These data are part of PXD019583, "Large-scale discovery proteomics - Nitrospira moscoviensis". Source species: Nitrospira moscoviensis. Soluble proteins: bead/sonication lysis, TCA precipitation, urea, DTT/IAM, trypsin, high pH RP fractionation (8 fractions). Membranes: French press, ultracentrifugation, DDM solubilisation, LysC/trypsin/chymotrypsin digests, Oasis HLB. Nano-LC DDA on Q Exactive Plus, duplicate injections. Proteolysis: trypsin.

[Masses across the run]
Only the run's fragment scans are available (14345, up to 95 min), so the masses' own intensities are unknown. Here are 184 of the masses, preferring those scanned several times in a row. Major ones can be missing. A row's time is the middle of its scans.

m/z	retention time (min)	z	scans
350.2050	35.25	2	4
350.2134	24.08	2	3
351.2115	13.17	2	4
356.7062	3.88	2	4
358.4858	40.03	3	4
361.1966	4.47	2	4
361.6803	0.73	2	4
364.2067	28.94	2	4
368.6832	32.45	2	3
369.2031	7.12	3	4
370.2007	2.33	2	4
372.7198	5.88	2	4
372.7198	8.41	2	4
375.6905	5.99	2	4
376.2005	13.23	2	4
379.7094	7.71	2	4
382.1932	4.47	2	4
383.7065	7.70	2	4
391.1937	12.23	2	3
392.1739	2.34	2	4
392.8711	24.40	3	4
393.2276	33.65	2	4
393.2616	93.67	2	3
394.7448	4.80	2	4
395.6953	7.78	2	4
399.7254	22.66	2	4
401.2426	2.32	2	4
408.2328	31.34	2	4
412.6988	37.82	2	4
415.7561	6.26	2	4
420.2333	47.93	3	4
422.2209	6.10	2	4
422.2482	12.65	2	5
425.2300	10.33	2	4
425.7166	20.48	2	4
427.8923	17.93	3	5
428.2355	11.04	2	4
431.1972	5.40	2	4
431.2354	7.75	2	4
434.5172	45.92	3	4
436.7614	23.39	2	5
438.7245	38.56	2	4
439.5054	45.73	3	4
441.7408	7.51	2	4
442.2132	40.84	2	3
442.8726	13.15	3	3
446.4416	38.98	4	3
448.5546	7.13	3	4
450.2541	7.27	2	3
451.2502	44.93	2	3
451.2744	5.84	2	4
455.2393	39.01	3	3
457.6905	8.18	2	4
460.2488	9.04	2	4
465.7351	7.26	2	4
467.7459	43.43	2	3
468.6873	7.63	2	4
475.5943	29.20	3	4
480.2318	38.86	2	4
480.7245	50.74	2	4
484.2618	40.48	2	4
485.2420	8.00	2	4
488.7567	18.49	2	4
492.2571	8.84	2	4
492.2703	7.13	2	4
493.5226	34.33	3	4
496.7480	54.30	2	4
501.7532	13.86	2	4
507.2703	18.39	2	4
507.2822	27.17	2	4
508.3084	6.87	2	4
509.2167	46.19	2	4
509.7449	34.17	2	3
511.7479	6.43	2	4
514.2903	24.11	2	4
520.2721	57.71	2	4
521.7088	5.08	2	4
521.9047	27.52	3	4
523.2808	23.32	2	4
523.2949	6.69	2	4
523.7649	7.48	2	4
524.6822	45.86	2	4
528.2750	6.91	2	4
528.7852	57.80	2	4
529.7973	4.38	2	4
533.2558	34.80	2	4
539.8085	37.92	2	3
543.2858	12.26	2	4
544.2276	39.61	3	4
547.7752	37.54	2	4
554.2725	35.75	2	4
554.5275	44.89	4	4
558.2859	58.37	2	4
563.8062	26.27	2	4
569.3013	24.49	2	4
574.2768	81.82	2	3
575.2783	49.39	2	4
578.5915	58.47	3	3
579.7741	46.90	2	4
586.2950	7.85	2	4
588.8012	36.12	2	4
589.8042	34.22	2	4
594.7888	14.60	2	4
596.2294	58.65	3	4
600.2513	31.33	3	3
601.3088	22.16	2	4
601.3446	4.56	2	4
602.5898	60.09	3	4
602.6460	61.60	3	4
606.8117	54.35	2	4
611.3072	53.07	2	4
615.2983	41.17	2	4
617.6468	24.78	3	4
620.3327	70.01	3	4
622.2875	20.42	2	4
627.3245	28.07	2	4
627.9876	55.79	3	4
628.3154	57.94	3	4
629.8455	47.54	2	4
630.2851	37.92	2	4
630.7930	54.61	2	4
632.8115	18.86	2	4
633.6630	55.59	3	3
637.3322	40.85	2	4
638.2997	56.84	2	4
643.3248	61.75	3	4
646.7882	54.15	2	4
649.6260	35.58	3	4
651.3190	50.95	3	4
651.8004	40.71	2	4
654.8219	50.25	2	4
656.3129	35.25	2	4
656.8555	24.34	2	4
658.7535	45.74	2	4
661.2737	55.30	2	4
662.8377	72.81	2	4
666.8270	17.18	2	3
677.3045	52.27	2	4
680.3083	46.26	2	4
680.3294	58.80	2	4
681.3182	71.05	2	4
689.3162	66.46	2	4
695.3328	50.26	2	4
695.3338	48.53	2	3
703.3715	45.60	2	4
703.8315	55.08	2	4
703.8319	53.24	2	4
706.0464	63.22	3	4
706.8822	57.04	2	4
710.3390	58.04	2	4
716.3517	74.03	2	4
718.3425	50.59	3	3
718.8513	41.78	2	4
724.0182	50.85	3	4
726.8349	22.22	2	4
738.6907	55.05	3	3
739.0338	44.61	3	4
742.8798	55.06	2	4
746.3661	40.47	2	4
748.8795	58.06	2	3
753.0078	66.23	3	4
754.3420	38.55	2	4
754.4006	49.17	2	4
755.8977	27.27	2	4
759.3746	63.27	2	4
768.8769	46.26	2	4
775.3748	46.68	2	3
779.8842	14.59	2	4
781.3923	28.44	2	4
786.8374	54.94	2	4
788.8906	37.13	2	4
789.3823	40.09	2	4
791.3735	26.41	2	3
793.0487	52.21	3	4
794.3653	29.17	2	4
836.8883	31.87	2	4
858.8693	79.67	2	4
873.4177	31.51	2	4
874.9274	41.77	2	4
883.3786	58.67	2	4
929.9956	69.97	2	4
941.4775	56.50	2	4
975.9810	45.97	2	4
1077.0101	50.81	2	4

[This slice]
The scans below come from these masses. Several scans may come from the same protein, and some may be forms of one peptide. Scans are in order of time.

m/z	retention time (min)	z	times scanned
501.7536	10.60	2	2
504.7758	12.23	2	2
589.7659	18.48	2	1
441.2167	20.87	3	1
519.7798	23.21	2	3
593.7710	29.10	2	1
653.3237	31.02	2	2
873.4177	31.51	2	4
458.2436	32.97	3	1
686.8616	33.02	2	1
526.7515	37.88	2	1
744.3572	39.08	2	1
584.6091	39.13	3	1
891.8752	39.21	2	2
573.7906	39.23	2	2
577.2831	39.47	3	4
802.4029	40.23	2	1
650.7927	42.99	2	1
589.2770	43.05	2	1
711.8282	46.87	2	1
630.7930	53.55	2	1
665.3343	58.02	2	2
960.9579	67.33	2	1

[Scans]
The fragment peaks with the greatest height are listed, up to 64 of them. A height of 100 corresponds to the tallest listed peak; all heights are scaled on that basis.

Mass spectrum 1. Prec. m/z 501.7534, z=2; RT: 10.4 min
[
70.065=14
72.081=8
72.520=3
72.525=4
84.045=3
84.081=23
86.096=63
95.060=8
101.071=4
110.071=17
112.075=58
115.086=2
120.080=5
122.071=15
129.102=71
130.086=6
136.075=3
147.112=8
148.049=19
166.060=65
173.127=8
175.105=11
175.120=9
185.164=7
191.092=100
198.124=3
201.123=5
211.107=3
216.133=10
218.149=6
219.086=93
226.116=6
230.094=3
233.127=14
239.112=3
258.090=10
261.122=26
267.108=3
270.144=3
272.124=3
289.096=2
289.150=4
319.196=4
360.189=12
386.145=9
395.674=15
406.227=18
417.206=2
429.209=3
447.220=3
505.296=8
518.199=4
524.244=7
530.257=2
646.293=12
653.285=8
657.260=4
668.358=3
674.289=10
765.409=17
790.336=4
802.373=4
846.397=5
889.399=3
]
Proposed peptide: LVHEGYER
Posterior probability: 98%
From: Protein translocase subunit SecA (secA, A0A0K2G7Q5)
Fragment ions:
y1 175.120
y4 524.244
y5 653.285
y6 790.336
y6++ 395.674
y7 889.399
a2 185.164
immonium V 72.081
immonium E-H2O 84.045
immonium L/I 86.096
immonium H 110.071
immonium Y 136.075

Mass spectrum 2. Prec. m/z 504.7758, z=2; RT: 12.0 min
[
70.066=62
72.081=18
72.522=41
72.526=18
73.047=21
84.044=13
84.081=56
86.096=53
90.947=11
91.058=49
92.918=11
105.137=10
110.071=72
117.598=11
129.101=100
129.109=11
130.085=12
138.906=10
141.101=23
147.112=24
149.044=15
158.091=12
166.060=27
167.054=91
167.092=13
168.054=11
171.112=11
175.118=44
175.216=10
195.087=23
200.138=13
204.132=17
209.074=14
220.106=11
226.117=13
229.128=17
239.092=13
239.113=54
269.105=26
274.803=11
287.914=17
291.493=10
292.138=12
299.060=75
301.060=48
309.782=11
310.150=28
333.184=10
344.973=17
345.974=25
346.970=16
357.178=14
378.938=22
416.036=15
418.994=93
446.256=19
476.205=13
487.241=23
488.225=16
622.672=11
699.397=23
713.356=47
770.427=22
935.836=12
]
Proposed peptide: THAPVGLEGK
Posterior probability: 99%
From: Putative zinc-finger domain-containing protein (NITMOv2_3034, A0A0K2GF19)
Fragment ions:
y1 147.112
y2 204.132
y4 446.256
y7 699.397
y8 770.427
b2 239.113
b3 310.150
y1-H2O 129.101
y1-NH3 130.085
b3-H2O 292.138
immonium P 70.066
immonium V 72.081
immonium E-H2O 84.044
immonium K-NH3 84.081
immonium L/I 86.096
immonium H 110.071

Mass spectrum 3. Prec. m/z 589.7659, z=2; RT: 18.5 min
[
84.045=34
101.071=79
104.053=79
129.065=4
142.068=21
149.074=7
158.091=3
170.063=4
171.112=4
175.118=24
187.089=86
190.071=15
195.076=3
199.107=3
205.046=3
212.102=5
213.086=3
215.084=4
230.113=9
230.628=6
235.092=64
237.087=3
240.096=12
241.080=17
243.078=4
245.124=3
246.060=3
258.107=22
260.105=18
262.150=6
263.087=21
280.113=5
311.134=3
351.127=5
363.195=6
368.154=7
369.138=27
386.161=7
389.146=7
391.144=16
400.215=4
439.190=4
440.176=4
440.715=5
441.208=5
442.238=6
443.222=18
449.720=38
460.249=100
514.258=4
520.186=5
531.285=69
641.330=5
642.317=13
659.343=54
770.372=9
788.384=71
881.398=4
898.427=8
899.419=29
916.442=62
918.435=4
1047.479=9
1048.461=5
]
Proposed peptide: MMQEQAPTSR
Posterior probability: 99%
From: Pup deamidase/depupylase (dop, A0A0K2GGI6)
Fragment ions:
y1 175.118
y2 262.150
y3 363.195
y4 460.249
y5 531.285
y6 659.343
y7 788.384
y8 916.442
y9 1047.479
b2 263.087
b3 391.144
b4 520.186
y1-NH3 158.091
y2-NH3 245.124
y4-H2O 442.238
y4-NH3 443.222
y5-NH3 514.258
y6-H2O 641.330
y6-NH3 642.317
y7-H2O 770.372
y8-H2O 898.427
y8-NH3 899.419
y8-H2O++ 449.720
a2 235.092
int PT-CO 171.112
int PT 199.107
int QE-CO 230.113
int QE-H2O 240.096
int QE 258.107
int MQ 260.105
int MQE 389.146
immonium E-H2O 84.045
immonium Q 101.071
immonium M 104.053

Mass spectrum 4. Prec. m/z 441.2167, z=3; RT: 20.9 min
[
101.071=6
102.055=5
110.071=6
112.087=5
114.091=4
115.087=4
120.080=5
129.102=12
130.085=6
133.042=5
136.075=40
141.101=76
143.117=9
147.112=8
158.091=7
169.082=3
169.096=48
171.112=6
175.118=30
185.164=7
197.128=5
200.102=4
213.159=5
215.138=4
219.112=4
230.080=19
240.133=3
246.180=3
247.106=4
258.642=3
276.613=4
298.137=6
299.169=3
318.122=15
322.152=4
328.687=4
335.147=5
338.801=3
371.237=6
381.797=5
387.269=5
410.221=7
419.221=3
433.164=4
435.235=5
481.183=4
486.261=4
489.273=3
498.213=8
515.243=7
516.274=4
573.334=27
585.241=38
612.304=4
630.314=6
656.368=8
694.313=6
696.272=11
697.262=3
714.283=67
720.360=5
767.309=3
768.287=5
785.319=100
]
Proposed peptide: KEQELGSDLM(ox)R
Posterior probability: 90%
From: Protein translocase subunit SecA (secA, A0A0K2G7Q5)
Fragment ions:
y1 175.118
y2 322.152
y3 435.235
y6 694.313
b4 515.243
y1-NH3 158.091
y3-CH4SO 371.237
y4-CH4SO 486.261
y6-CH4SO 630.314
b2-H2O 240.133
b4-NH3 498.213
immonium Q 101.071
immonium E 102.055
immonium R-NH3 112.087

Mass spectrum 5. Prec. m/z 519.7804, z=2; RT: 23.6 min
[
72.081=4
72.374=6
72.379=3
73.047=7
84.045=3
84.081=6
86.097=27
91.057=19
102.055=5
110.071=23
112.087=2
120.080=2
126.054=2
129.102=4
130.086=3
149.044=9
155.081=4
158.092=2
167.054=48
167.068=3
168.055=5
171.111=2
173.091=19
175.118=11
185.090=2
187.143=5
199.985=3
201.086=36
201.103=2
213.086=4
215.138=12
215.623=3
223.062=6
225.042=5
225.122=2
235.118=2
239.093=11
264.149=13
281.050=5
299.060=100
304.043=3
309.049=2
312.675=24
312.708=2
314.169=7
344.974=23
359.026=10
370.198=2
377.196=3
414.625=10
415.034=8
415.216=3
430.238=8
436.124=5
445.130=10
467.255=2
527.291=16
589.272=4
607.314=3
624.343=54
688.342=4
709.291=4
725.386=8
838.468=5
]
Proposed peptide: AELTPPPGTR
Posterior probability: 99%
From: Pup deamidase/depupylase (dop, A0A0K2GGI6)
Fragment ions:
y1 175.118
y4 430.238
y5 527.291
y5++ 264.149
y6 624.343
y6++ 312.675
y7 725.386
y8 838.468
b2 201.086
b3 314.169
b4 415.216
y1-NH3 158.092
y6-NH3 607.314
a2 173.091
immonium E-H2O 84.045
immonium L/I 86.097
immonium E 102.055
immonium R-NH3 112.087

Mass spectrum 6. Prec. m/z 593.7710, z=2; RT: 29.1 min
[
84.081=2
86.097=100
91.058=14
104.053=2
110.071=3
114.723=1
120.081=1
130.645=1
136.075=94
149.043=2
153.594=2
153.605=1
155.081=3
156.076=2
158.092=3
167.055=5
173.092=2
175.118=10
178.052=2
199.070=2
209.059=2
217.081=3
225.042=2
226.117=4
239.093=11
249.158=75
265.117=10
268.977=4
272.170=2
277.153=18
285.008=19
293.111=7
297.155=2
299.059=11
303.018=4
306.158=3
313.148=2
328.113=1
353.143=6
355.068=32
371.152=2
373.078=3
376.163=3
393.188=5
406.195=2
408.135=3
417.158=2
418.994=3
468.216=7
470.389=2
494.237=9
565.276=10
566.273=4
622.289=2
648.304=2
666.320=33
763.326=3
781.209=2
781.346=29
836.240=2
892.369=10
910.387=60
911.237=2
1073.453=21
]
Proposed peptide: IYEDTATSMR
Posterior probability: 99%
From: Putative Nitrite oxidoreductase, beta subunit (NITMOv2_4533, A0A0K2GJX9)
Fragment ions:
y1 175.118
y2 306.158
y3 393.188
y4 494.237
y5 565.276
y6 666.320
y7 781.346
y8 910.387
y9 1073.453
b2 277.153
b3 406.195
y1-NH3 158.092
y3-NH3 376.163
y6-H2O 648.304
a2 249.158
int TA-H2O 155.081
int TA 173.092
int DT-H2O 199.070
int DT 217.081
int YE-CO 265.117
int YE 293.111
int YED 408.135
int EDTA 417.158
immonium L/I 86.097
immonium M 104.053
immonium Y 136.075

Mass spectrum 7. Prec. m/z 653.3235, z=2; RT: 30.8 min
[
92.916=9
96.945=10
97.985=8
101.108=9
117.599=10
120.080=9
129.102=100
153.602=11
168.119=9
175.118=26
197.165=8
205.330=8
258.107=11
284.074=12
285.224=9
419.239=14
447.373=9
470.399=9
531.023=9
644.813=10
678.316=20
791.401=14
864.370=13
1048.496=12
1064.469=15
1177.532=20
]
Against scan 4, this peptide measures about 16.00 Da lighter. Shared peaks include that scan's y1. Moved by the same mass: scan 4's y3 to 419.239, y6 to 678.316.
Proposed peptide: KEQELGSDLMR
Posterior probability: 99%
From: Protein translocase subunit SecA (secA, A0A0K2G7Q5)
Fragment ions:
y1 175.118
y3 419.239
y6 678.316
y7 791.401
y9 1048.496
y10 1177.532
a1 101.108
p-NH3++ 644.813

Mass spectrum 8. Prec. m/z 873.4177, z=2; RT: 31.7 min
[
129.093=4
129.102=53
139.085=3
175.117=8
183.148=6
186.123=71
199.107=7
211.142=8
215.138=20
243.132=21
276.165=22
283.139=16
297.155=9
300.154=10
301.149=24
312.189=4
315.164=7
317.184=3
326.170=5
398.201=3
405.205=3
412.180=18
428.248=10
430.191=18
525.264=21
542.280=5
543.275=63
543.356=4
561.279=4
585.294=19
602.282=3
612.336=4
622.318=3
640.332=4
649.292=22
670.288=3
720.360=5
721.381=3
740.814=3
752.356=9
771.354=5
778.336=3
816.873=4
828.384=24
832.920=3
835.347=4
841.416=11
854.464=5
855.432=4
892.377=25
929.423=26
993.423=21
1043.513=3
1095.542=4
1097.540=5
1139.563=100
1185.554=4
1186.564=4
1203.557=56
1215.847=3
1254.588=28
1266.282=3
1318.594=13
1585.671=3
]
Proposed peptide: IEGKDPLTGGEPM(ox)ETR
Posterior probability: 99%
From: Putative Nitrite oxidoreductase, beta subunit (NITMOv2_4533, A0A0K2GJX9)
Fragment ions:
y1 175.117
y2 276.165
y3 405.205
y5 649.292
y6 778.336
y7 835.347
y8 892.377
y9 993.423
y11 1203.557
y11++ 602.282
y12 1318.594
y14++ 752.356
y15++ 816.873
b2 243.132
b3 300.154
b4 428.248
b5 543.275
b6 640.332
b8 854.464
b11 1097.540
y5-CH4SO 585.294
y7-CH4SO 771.354
y8-CH4SO 828.384
y9-CH4SO 929.423
y11-CH4SO 1139.563
y11-H2O 1185.554
y12-CH4SO 1254.588
y14-CH4SO++ 720.360
b5-H2O 525.264
b6-H2O 622.318
a2 215.138
p-CH4SO++ 841.416
int PL-CO 183.148
int GK 186.123
int PL 211.142
int EGK-H2O 297.155
int GKD 301.149
int PLT 312.189
int EGK 315.164
int DPL 326.170
int GKDP 398.201
int EGKD 430.191
y11-H2O isotope 1186.564

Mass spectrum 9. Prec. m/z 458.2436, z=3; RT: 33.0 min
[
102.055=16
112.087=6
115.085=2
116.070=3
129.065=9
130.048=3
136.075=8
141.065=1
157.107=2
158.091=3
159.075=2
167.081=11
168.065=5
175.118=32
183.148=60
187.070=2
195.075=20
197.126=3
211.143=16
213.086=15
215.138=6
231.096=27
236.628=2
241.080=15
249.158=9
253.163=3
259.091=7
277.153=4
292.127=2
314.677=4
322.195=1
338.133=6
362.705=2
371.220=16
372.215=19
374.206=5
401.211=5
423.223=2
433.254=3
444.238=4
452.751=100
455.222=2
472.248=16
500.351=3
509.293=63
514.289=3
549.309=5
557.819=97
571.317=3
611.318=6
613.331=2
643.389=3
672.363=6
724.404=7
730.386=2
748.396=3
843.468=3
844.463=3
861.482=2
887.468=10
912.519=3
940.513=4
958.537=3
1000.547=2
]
Proposed peptide: EEPIYIRPAER
Posterior probability: 99%
From: Putative Nitrite oxidoreductase, beta subunit (NITMOv2_4533, A0A0K2GJX9)
Fragment ions:
y1 175.118
y4 472.248
y4++ 236.628
y5++ 314.677
y6++ 371.220
y7++ 452.751
y8++ 509.293
y9++ 557.819
y9+++ 372.215
b2 259.091
y1-H2O 157.107
y1-NH3 158.091
y4-NH3 455.222
y5-NH3 611.318
y6-NH3 724.404
y6-NH3++ 362.705
y7-NH3 887.468
y7-NH3++ 444.238
y8-NH3 1000.547
y9-NH3++ 549.309
y10-H2O++ 613.331
b2-H2O 241.080
b3-H2O 338.133
a1 102.055
a2 231.096
int PI-CO 183.148
int PI 211.143
int IY-CO 249.158
int IY 277.153
int PIY 374.206
int YIR 433.254
int PIYIR 643.389
immonium R-NH3 112.087
immonium Y 136.075

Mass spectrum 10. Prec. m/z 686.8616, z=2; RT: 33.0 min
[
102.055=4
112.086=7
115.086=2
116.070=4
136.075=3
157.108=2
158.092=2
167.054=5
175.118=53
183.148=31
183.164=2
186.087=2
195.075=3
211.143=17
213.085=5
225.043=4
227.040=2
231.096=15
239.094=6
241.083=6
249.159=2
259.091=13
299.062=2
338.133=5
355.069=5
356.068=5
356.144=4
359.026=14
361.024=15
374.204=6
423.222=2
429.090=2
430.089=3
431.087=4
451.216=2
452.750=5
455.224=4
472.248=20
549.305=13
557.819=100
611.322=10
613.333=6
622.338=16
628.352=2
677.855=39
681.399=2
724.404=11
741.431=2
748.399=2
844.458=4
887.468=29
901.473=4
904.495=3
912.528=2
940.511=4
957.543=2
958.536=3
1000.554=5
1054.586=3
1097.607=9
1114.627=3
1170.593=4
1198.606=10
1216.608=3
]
The same neutral mass as scan 9, at another charge and at about the same time. Shared peaks include that scan's b2, y1, y4, y7++ and y9++.
Proposed peptide: EEPIYIRPAER
Posterior probability: 99%
From: Putative Nitrite oxidoreductase, beta subunit (NITMOv2_4533, A0A0K2GJX9)
Fragment ions:
y1 175.118
y4 472.248
y5 628.352
y6 741.431
y7 904.495
y7++ 452.750
y9 1114.627
y9++ 557.819
y10++ 622.338
b2 259.091
b3 356.144
b7 901.473
b10 1198.606
y1-H2O 157.108
y1-NH3 158.092
y4-NH3 455.224
y5-NH3 611.322
y6-NH3 724.404
y7-NH3 887.468
y8-NH3 1000.554
y9-NH3 1097.607
y9-NH3++ 549.305
y10-H2O++ 613.333
b2-H2O 241.083
b3-H2O 338.133
b4-H2O 451.216
a1 102.055
a2 231.096
p-H2O++ 677.855
int PI-CO 183.148
int PI 211.143
int PIY 374.204
immonium R-NH3 112.086
immonium Y 136.075

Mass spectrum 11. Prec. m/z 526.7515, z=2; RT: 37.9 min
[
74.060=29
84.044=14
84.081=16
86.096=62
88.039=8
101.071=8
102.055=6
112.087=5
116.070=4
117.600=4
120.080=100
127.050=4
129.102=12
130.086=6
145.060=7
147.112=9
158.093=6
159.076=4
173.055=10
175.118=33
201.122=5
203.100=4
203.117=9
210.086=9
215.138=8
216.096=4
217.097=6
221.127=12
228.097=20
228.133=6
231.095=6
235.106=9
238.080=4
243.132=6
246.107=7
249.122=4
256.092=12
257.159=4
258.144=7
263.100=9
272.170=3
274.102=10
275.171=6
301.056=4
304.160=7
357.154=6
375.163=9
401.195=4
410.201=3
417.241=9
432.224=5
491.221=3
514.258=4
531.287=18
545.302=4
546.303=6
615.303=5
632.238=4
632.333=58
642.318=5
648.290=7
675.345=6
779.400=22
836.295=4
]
Proposed peptide: DGTFTNLER
Posterior probability: 99%
From: Formate dehydrogenase, alpha subunit (fdsA, A0A0K2GHV6)
Fragment ions:
y1 175.118
y2 304.160
y3 417.241
y4 531.287
y5 632.333
y6 779.400
b2 173.055
b3 274.102
y1-NH3 158.093
y4-NH3 514.258
y5-NH3 615.303
b3-H2O 256.092
a1 88.039
a2 145.060
a3 246.107
int GT 159.076
int LE-CO 215.138
int TN 216.096
int TF-CO 221.127
int NL 228.133
int LE 243.132
int TF 249.122
immonium T 74.060
immonium E-H2O 84.044
immonium L/I 86.096
immonium E 102.055
immonium R-NH3 112.087
immonium F 120.080

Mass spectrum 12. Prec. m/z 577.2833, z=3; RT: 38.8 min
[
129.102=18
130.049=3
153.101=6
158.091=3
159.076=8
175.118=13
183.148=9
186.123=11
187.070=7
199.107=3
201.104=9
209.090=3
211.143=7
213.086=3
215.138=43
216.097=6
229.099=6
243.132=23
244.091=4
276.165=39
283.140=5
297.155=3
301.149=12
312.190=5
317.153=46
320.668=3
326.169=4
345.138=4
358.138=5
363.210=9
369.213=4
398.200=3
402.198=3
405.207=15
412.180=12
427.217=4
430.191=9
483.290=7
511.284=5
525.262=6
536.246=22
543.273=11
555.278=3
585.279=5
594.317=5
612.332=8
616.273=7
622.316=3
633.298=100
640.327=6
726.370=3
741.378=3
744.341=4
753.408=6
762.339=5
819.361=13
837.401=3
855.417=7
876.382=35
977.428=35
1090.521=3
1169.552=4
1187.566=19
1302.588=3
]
Against scan 8, the neutral mass is about 15.99 Da lighter. Recurring here: that scan's b2, b5, b6, y1, y2 and y3. Moved by the same mass: scan 8's y5 to 633.298, y6 to 762.339, y7 to 819.361, y8 to 876.382, y9 to 977.428.
Proposed peptide: IEGKDPLTGGEPMETR
Posterior probability: 99%
From: Putative Nitrite oxidoreductase, beta subunit (NITMOv2_4533, A0A0K2GJX9)
Fragment ions:
y1 175.118
y2 276.165
y3 405.207
y4 536.246
y5 633.298
y5++ 317.153
y6 762.339
y7 819.361
y8 876.382
y9 977.428
y10 1090.521
y11 1187.566
y12 1302.588
b2 243.132
b5 543.273
b6 640.327
b6++ 320.668
b7 753.408
y1-NH3 158.091
y5-NH3 616.273
y11-H2O 1169.552
y11-H2O++ 585.279
b5-H2O 525.262
b6-H2O 622.316
a2 215.138
a6 612.332
int TG 159.076
int PL-CO 183.148
int GK 186.123
int EG 187.070
int PM-CO 201.104
int PL 211.143
int DP 213.086
int TGG 216.097
int PM 229.099
int GGE 244.091
int GKD 301.149
int PLT 312.190
int DPL 326.169
int TGGE 345.138
int EPM 358.138
int PLTG 369.213
int GKDP 398.200
int DPLT 427.217
int EGKD 430.191

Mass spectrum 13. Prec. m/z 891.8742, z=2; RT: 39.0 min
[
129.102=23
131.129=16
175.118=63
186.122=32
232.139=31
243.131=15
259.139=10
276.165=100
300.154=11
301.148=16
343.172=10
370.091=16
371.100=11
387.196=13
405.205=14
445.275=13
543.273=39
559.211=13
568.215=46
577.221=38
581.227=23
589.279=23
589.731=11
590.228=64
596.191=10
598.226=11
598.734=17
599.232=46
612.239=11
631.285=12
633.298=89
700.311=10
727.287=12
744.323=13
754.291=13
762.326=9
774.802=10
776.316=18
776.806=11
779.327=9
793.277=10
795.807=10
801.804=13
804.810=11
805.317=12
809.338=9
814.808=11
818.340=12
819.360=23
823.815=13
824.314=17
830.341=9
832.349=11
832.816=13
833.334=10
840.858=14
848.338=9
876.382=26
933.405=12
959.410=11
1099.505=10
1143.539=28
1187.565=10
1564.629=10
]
Compared with scan 12, this peptide measures about 52.91 Da heavier. Shared peaks include scan 12's b2, y1, y2, y3, y5, y7, y8 and y11.
Proposed peptide: IEGKDPLTGGEPMETR, carrying an iron(III) ion in place of three protons (+52.911 Da) at an undetermined site
Posterior probability: 90%
From: Putative Nitrite oxidoreductase, beta subunit (NITMOv2_4533, A0A0K2GJX9)
Fragment ions:
y1 175.118
y2 276.165
y3 405.205
y5 633.298
y7 819.360
y8 876.382
y11 1187.565
b2 243.131
b3 300.154
b14++ 754.291
y2-NH3 259.139
y3-H2O 387.196
y6-H2O 744.323
y9-H2O 959.410
b15-H2O++ 795.807

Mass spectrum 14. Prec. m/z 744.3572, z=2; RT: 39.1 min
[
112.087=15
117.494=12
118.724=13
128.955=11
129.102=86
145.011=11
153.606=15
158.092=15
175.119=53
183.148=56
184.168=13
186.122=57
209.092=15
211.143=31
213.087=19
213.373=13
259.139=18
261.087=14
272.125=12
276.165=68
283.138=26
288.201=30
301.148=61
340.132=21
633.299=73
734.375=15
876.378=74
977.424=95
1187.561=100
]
Compared with scan 12, the neutral mass is about 242.13 Da lighter. Recurring here: that scan's y1, y2, y5, y8, y9 and y11. Moved by the same mass: scan 12's b5 to 301.148 (b3 here).
Proposed peptide: GKDPLTGGEPMETR
Posterior probability: 99%
From: Putative Nitrite oxidoreductase, beta subunit (NITMOv2_4533, A0A0K2GJX9)
Fragment ions:
y1 175.119
y2 276.165
y5 633.299
y8 876.378
y9 977.424
y11 1187.561
b2 186.122
b3 301.148
y1-NH3 158.092
y2-NH3 259.139
b3-H2O 283.138
int PL-CO 183.148
int PL 211.143
int DP 213.087
int ME 261.087
immonium R-NH3 112.087

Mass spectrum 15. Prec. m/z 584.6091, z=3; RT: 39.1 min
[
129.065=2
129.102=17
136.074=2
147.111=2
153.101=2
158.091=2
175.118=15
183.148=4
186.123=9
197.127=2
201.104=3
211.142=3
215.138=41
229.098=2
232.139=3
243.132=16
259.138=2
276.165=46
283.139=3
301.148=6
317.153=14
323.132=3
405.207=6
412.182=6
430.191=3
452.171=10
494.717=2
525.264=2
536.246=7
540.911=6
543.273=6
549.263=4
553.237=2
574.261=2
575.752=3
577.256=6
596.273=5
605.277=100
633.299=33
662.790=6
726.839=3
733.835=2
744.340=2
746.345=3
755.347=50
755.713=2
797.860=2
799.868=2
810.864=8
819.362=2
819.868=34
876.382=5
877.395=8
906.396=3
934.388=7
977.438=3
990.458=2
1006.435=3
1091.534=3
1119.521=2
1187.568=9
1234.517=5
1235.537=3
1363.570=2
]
Against scan 12, this peptide measures about 21.98 Da heavier. The peaks in common include that scan's y3, y4, y5, y5++, y7, y8, y9 and y11.
Proposed peptide: IEGKDPLTGGEPMETR, carrying a sodium ion in place of a proton (+21.982 Da) at an undetermined site
Posterior probability: 90%
From: Putative Nitrite oxidoreductase, beta subunit (NITMOv2_4533, A0A0K2GJX9)
Fragment ions:
y1 175.118
y2 276.165
y3 405.207
y4 536.246
y5 633.299
y5++ 317.153
y7 819.362
y8 876.382
y9 977.438
y11 1187.568
y12++ 662.790
y13++ 726.839
y14++ 755.347
y15++ 819.868
b2 243.132
b11 1119.521
y1-NH3 158.091
y2-NH3 259.138
y14-H2O++ 746.345
y15-H2O++ 810.864
a2 215.138
a11 1091.534
int PL-CO 183.148
int GK 186.123
int PM-CO 201.104
int PL 211.142
int PM 229.098
int GKD(na) 323.132
int EGKD(na) 452.171

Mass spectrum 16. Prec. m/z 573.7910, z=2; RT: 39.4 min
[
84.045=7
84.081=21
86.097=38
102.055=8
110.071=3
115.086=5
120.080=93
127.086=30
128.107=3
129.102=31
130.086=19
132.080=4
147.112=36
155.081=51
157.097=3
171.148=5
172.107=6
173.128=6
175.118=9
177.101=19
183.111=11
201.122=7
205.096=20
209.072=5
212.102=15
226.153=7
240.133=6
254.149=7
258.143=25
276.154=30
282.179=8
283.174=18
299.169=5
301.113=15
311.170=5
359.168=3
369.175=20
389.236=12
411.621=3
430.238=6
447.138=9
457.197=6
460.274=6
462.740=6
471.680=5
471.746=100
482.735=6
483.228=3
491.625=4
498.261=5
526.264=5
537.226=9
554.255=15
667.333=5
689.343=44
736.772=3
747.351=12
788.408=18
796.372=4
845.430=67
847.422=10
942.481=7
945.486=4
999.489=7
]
Proposed peptide: FGPGVDNAIEK
Posterior probability: 99%
From: Putative Nitrite oxidoreductase, beta subunit (NITMOv2_4533, A0A0K2GJX9)
Fragment ions:
y1 147.112
y2 276.154
y3 389.236
y4 460.274
y6 689.343
y7 788.408
y8 845.430
y9 942.481
y9++ 471.746
b2 205.096
b4 359.168
y1-H2O 129.102
y1-NH3 130.086
y2-H2O 258.143
y9-H2O++ 462.740
a2 177.101
int GP-CO 127.086
int GP 155.081
int GV 157.097
int GPG 212.102
int PGV 254.149
int NAI 299.169
int DNA 301.113
int GPGV 311.170
int PGVD 369.175
int PGVDNA 554.255
immonium E-H2O 84.045
immonium K-NH3 84.081
immonium L/I 86.097
immonium E 102.055
immonium F 120.080

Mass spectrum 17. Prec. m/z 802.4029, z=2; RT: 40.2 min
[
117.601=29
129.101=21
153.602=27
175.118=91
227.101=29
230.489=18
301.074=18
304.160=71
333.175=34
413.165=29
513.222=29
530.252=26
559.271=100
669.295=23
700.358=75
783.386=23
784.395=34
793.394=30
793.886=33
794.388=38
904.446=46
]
Proposed peptide: QVLYREDGLPEER
Posterior probability: 90%
From: Protein translocase subunit SecA (secA, A0A0K2G7Q5)
Fragment ions:
y1 175.118
y2 304.160
y4 530.252
y6 700.358
b7 904.446
p-H2O++ 793.394
p-NH3++ 793.886
int PE 227.101
p-NH3++ isotope 794.388

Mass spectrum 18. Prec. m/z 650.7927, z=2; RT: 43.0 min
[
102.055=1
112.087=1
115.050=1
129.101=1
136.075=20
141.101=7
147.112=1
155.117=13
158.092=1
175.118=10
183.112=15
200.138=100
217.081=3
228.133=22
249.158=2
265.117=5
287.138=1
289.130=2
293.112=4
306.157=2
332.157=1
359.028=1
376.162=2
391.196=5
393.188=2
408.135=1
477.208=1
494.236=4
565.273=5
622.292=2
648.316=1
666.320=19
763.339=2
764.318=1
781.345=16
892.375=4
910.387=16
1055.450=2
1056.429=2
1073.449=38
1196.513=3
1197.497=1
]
Compared with scan 6, the neutral mass is about 114.04 Da heavier. Shared peaks include scan 6's y2, y3, y4, y5, y6, y7, y8 and y9. Moved by the same mass: scan 6's b2 to 391.196 (b3 here).
Proposed peptide: NIYEDTATSMR
Posterior probability: 99%
From: Putative Nitrite oxidoreductase, beta subunit (NITMOv2_4533, A0A0K2GJX9)
Fragment ions:
y1 175.118
y2 306.157
y3 393.188
y4 494.236
y5 565.273
y6 666.320
y7 781.345
y8 910.387
y9 1073.449
b2 228.133
b3 391.196
y1-NH3 158.092
y2-NH3 289.130
y3-NH3 376.162
y4-NH3 477.208
y7-H2O 763.339
y7-NH3 764.318
y8-H2O 892.375
y9-NH3 1056.429
a2 200.138
int DT 217.081
int YE-CO 265.117
int YE 293.112
int YED 408.135
immonium E 102.055
immonium R-NH3 112.087
immonium Y 136.075

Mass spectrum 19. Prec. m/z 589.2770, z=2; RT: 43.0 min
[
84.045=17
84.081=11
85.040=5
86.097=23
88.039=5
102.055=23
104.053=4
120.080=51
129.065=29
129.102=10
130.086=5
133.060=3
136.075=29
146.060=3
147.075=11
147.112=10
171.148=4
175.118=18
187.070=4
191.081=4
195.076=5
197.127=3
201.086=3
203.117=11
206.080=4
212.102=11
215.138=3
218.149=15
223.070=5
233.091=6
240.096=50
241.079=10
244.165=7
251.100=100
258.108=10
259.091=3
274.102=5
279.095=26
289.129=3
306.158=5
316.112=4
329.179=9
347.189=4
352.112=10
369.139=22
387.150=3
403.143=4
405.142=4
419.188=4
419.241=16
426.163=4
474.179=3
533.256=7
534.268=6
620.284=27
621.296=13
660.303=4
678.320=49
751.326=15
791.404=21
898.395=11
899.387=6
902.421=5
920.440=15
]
Relative to scan 7, this peptide measures about 128.09 Da lighter. Recurring here: scan 7's y1, y3, y6 and y7.
Proposed peptide: EQELGSDLMR
Posterior probability: 99%
From: Protein translocase subunit SecA (secA, A0A0K2G7Q5)
Fragment ions:
y1 175.118
y2 306.158
y3 419.241
y4 534.268
y5 621.296
y6 678.320
y7 791.404
y8 920.440
b2 258.108
b3 387.150
y2-NH3 289.129
y6-H2O 660.303
b2-H2O 240.096
b2-NH3 241.079
b3-H2O 369.139
a1 102.055
immonium E-H2O 84.045
immonium L/I 86.097
immonium D 88.039
immonium M 104.053
Probable co-eluting peptide: DYFMSGEEAK, 2+, precursor 588.74. Ions: y1 147.112, y2 218.149, b2 279.095, y3 347.189, b3 426.163, y5 533.256, y6 620.284, y7 751.326, y8 898.395

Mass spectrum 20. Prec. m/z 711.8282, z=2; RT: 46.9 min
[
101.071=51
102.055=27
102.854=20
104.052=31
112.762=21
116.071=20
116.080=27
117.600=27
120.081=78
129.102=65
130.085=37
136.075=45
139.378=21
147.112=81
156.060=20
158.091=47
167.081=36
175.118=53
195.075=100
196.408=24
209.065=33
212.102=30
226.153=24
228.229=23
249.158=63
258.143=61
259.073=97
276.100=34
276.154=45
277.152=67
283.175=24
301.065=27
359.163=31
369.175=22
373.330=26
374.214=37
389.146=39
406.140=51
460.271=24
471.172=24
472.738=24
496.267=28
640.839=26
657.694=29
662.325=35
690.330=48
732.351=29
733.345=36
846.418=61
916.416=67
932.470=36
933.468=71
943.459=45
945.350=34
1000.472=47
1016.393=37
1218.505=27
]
Relative to scan 16, the neutral mass is about 276.07 Da heavier. Recurring here: scan 16's y1, y2 and y4.
Proposed peptide: QM(ox)FGPGVDN(deam)AIEK
Posterior probability: 98%
From: Putative Nitrite oxidoreductase, beta subunit (NITMOv2_4533, A0A0K2GJX9)
Fragment ions:
y1 147.112
y2 276.154
y4 460.271
y6 690.330
y8 846.418
y9 943.459
b2 276.100
y1-H2O 129.102
y1-NH3 130.085
y2-H2O 258.143
b2-CH4SO 212.102
b2-NH3 259.073
b3-NH3 406.140
a1 101.071
int PGVD 369.175
immonium E 102.055
immonium M 104.052
immonium F 120.081

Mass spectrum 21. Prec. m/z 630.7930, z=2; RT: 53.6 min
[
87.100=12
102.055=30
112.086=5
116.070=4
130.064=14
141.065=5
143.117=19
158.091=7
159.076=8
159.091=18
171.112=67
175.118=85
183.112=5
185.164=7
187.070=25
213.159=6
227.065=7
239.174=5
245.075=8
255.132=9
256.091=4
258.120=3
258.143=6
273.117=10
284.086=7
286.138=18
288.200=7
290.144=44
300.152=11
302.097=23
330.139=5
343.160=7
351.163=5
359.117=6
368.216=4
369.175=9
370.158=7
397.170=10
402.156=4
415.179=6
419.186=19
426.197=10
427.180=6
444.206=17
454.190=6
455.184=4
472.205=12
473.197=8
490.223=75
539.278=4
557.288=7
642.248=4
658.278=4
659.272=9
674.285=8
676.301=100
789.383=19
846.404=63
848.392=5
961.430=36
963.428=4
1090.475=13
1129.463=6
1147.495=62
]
Proposed peptide: IGEDGLWAEDR
Posterior probability: 99%
From: Putative Nitrite oxidoreductase, beta subunit (NITMOv2_4533, A0A0K2GJX9)
Fragment ions:
y1 175.118
y2 290.144
y3 419.186
y4 490.223
y5 676.301
y6 789.383
y7 846.404
y8 961.430
y9 1090.475
y10 1147.495
b2 171.112
b3 300.152
b4 415.179
b5 472.205
y1-NH3 158.091
y2-NH3 273.117
y3-NH3 402.156
y4-NH3 473.197
y5-NH3 659.272
y5-NH3++ 330.139
b4-H2O 397.170
b5-H2O 454.190
a2 143.117
a5 444.206
int GE-CO 159.076
int GE 187.070
int ED-H2O 227.065
int ED 245.075
int WA 258.120
int GED-H2O 284.086
int DGL 286.138
int GED 302.097
int GEDG 359.117
immonium E 102.055
immonium R-NH3 112.086
immonium W 159.091

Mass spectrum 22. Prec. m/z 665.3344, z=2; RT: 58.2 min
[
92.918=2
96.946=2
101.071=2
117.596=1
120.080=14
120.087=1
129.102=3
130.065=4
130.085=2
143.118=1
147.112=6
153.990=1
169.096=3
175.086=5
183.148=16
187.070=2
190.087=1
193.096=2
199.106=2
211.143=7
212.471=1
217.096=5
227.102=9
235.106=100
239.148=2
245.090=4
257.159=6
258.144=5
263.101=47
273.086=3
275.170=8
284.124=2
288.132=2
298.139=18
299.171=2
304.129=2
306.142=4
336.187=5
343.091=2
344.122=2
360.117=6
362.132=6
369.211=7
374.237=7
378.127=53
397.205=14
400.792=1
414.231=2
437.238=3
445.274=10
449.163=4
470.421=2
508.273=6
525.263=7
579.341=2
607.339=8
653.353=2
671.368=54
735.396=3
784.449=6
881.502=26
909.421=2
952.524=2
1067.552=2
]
Proposed peptide: DFDAPLPEAVQK
Posterior probability: 99%
From: Prevent-host-death family protein (NITMOv2_2773, A0A0K2GEZ0)
Fragment ions:
y1 147.112
y2 275.170
y3 374.237
y4 445.274
y6 671.368
y6++ 336.187
y7 784.449
y8 881.502
b2 263.101
b3 378.127
b4 449.163
y1-H2O 129.102
y1-NH3 130.085
y2-H2O 257.159
y2-NH3 258.144
y6-H2O 653.353
b2-H2O 245.090
b3-H2O 360.117
a2 235.106
int AP 169.096
int PL-CO 183.148
int DA 187.070
int PE-CO 199.106
int PL 211.143
int PE 227.102
int DAP 284.124
int PEA 298.139
int AVQ 299.171
int DAPL 397.205
int PLPE 437.238
int PLPEA 508.273
int PEAVQ 525.263
int PLPEAV 607.339
immonium Q 101.071
immonium F 120.080

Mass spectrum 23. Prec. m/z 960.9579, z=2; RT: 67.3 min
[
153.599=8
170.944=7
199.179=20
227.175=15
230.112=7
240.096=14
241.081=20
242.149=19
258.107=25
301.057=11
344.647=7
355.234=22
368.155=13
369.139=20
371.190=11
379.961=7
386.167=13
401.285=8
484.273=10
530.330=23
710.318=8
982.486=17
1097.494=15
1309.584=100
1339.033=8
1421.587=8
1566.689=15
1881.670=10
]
Proposed peptide: ILQEQPDDSSYDEILR
Posterior probability: 99%
From: Uncharacterized protein (NITMOv2_1421, A0A0K2GA71)
Fragment ions:
y3 401.285
y4 530.330
y8 982.486
y9 1097.494
y11 1309.584
y13 1566.689
b2 227.175
b3 355.234
b4 484.273
y12-H2O++ 710.318
a2 199.179
int QE-CO 230.112
int QE-H2O 240.096
int LQ 242.149
int QE 258.107
int QEQ-H2O 368.155
int LQE 371.190
int QEQ 386.167

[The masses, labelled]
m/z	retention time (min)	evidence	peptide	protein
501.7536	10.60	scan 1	LVHEGYER	secA
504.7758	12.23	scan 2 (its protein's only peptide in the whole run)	THAPVGLEGK	Putative zinc-finger domain-containing protein (A0A0K2GF19) (rests on one peptide)
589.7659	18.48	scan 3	MMQEQAPTSR	dop
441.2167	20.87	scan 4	KEQELGSDLM(ox)R	secA
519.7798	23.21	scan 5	AELTPPPGTR	dop
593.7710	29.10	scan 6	IYEDTATSMR	Putative Nitrite oxidoreductase, beta subunit (A0A0K2GJX9)
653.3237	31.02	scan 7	KEQELGSDLMR	secA
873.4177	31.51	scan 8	IEGKDPLTGGEPM(ox)ETR	Putative Nitrite oxidoreductase, beta subunit (A0A0K2GJX9)
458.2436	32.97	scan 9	EEPIYIRPAER	Putative Nitrite oxidoreductase, beta subunit (A0A0K2GJX9)
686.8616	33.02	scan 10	EEPIYIRPAER	Putative Nitrite oxidoreductase, beta subunit (A0A0K2GJX9)
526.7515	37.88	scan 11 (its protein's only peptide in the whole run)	DGTFTNLER	fdsA (rests on one peptide)
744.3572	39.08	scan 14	GKDPLTGGEPMETR	Putative Nitrite oxidoreductase, beta subunit (A0A0K2GJX9)
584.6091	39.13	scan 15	IEGKDPLTGGEPMETR and a sodium ion in place of a proton (+21.982 Da), position not fixed by the fragments	Putative Nitrite oxidoreductase, beta subunit (A0A0K2GJX9)
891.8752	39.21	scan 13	IEGKDPLTGGEPMETR with an iron(III) ion in place of three protons (+52.911 Da); the site is not settled	Putative Nitrite oxidoreductase, beta subunit (A0A0K2GJX9)
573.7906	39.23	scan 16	FGPGVDNAIEK	Putative Nitrite oxidoreductase, beta subunit (A0A0K2GJX9)
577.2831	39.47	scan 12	IEGKDPLTGGEPMETR	Putative Nitrite oxidoreductase, beta subunit (A0A0K2GJX9)
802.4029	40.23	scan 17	QVLYREDGLPEER	secA
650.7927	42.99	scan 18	NIYEDTATSMR	Putative Nitrite oxidoreductase, beta subunit (A0A0K2GJX9)
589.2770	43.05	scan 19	EQELGSDLMR	secA
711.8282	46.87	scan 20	QM(ox)FGPGVDN(deam)AIEK	Putative Nitrite oxidoreductase, beta subunit (A0A0K2GJX9)
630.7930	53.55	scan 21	IGEDGLWAEDR	Putative Nitrite oxidoreductase, beta subunit (A0A0K2GJX9)
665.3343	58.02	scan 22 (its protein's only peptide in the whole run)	DFDAPLPEAVQK	Prevent-host-death family protein (A0A0K2GEZ0) (rests on one peptide)
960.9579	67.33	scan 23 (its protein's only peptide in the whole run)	ILQEQPDDSSYDEILR	Uncharacterized protein (A0A0K2GA71) (rests on one peptide)

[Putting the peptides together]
- Scans 1, 4, 7, 17 and 19: 4 peptides of Protein translocase subunit SecA (secA, A0A0K2G7Q5). These scans cover residues 526-538 and 753-771 of its 907 residues.
- Scans 3 and 5: 2 peptides of Pup deamidase/depupylase (dop, A0A0K2GGI6). These scans cover residues 1-10 and 424-433 of its 500 residues.
- Scans 6, 8, 9, 10, 12, 13, 14, 15, 16, 18, 20 and 21: 8 peptides of Putative Nitrite oxidoreductase, beta subunit (NITMOv2_4533, A0A0K2GJX9). These scans cover residues 138-148, 253-268, 285-295, 337-349 and 415-425 of its 429 residues.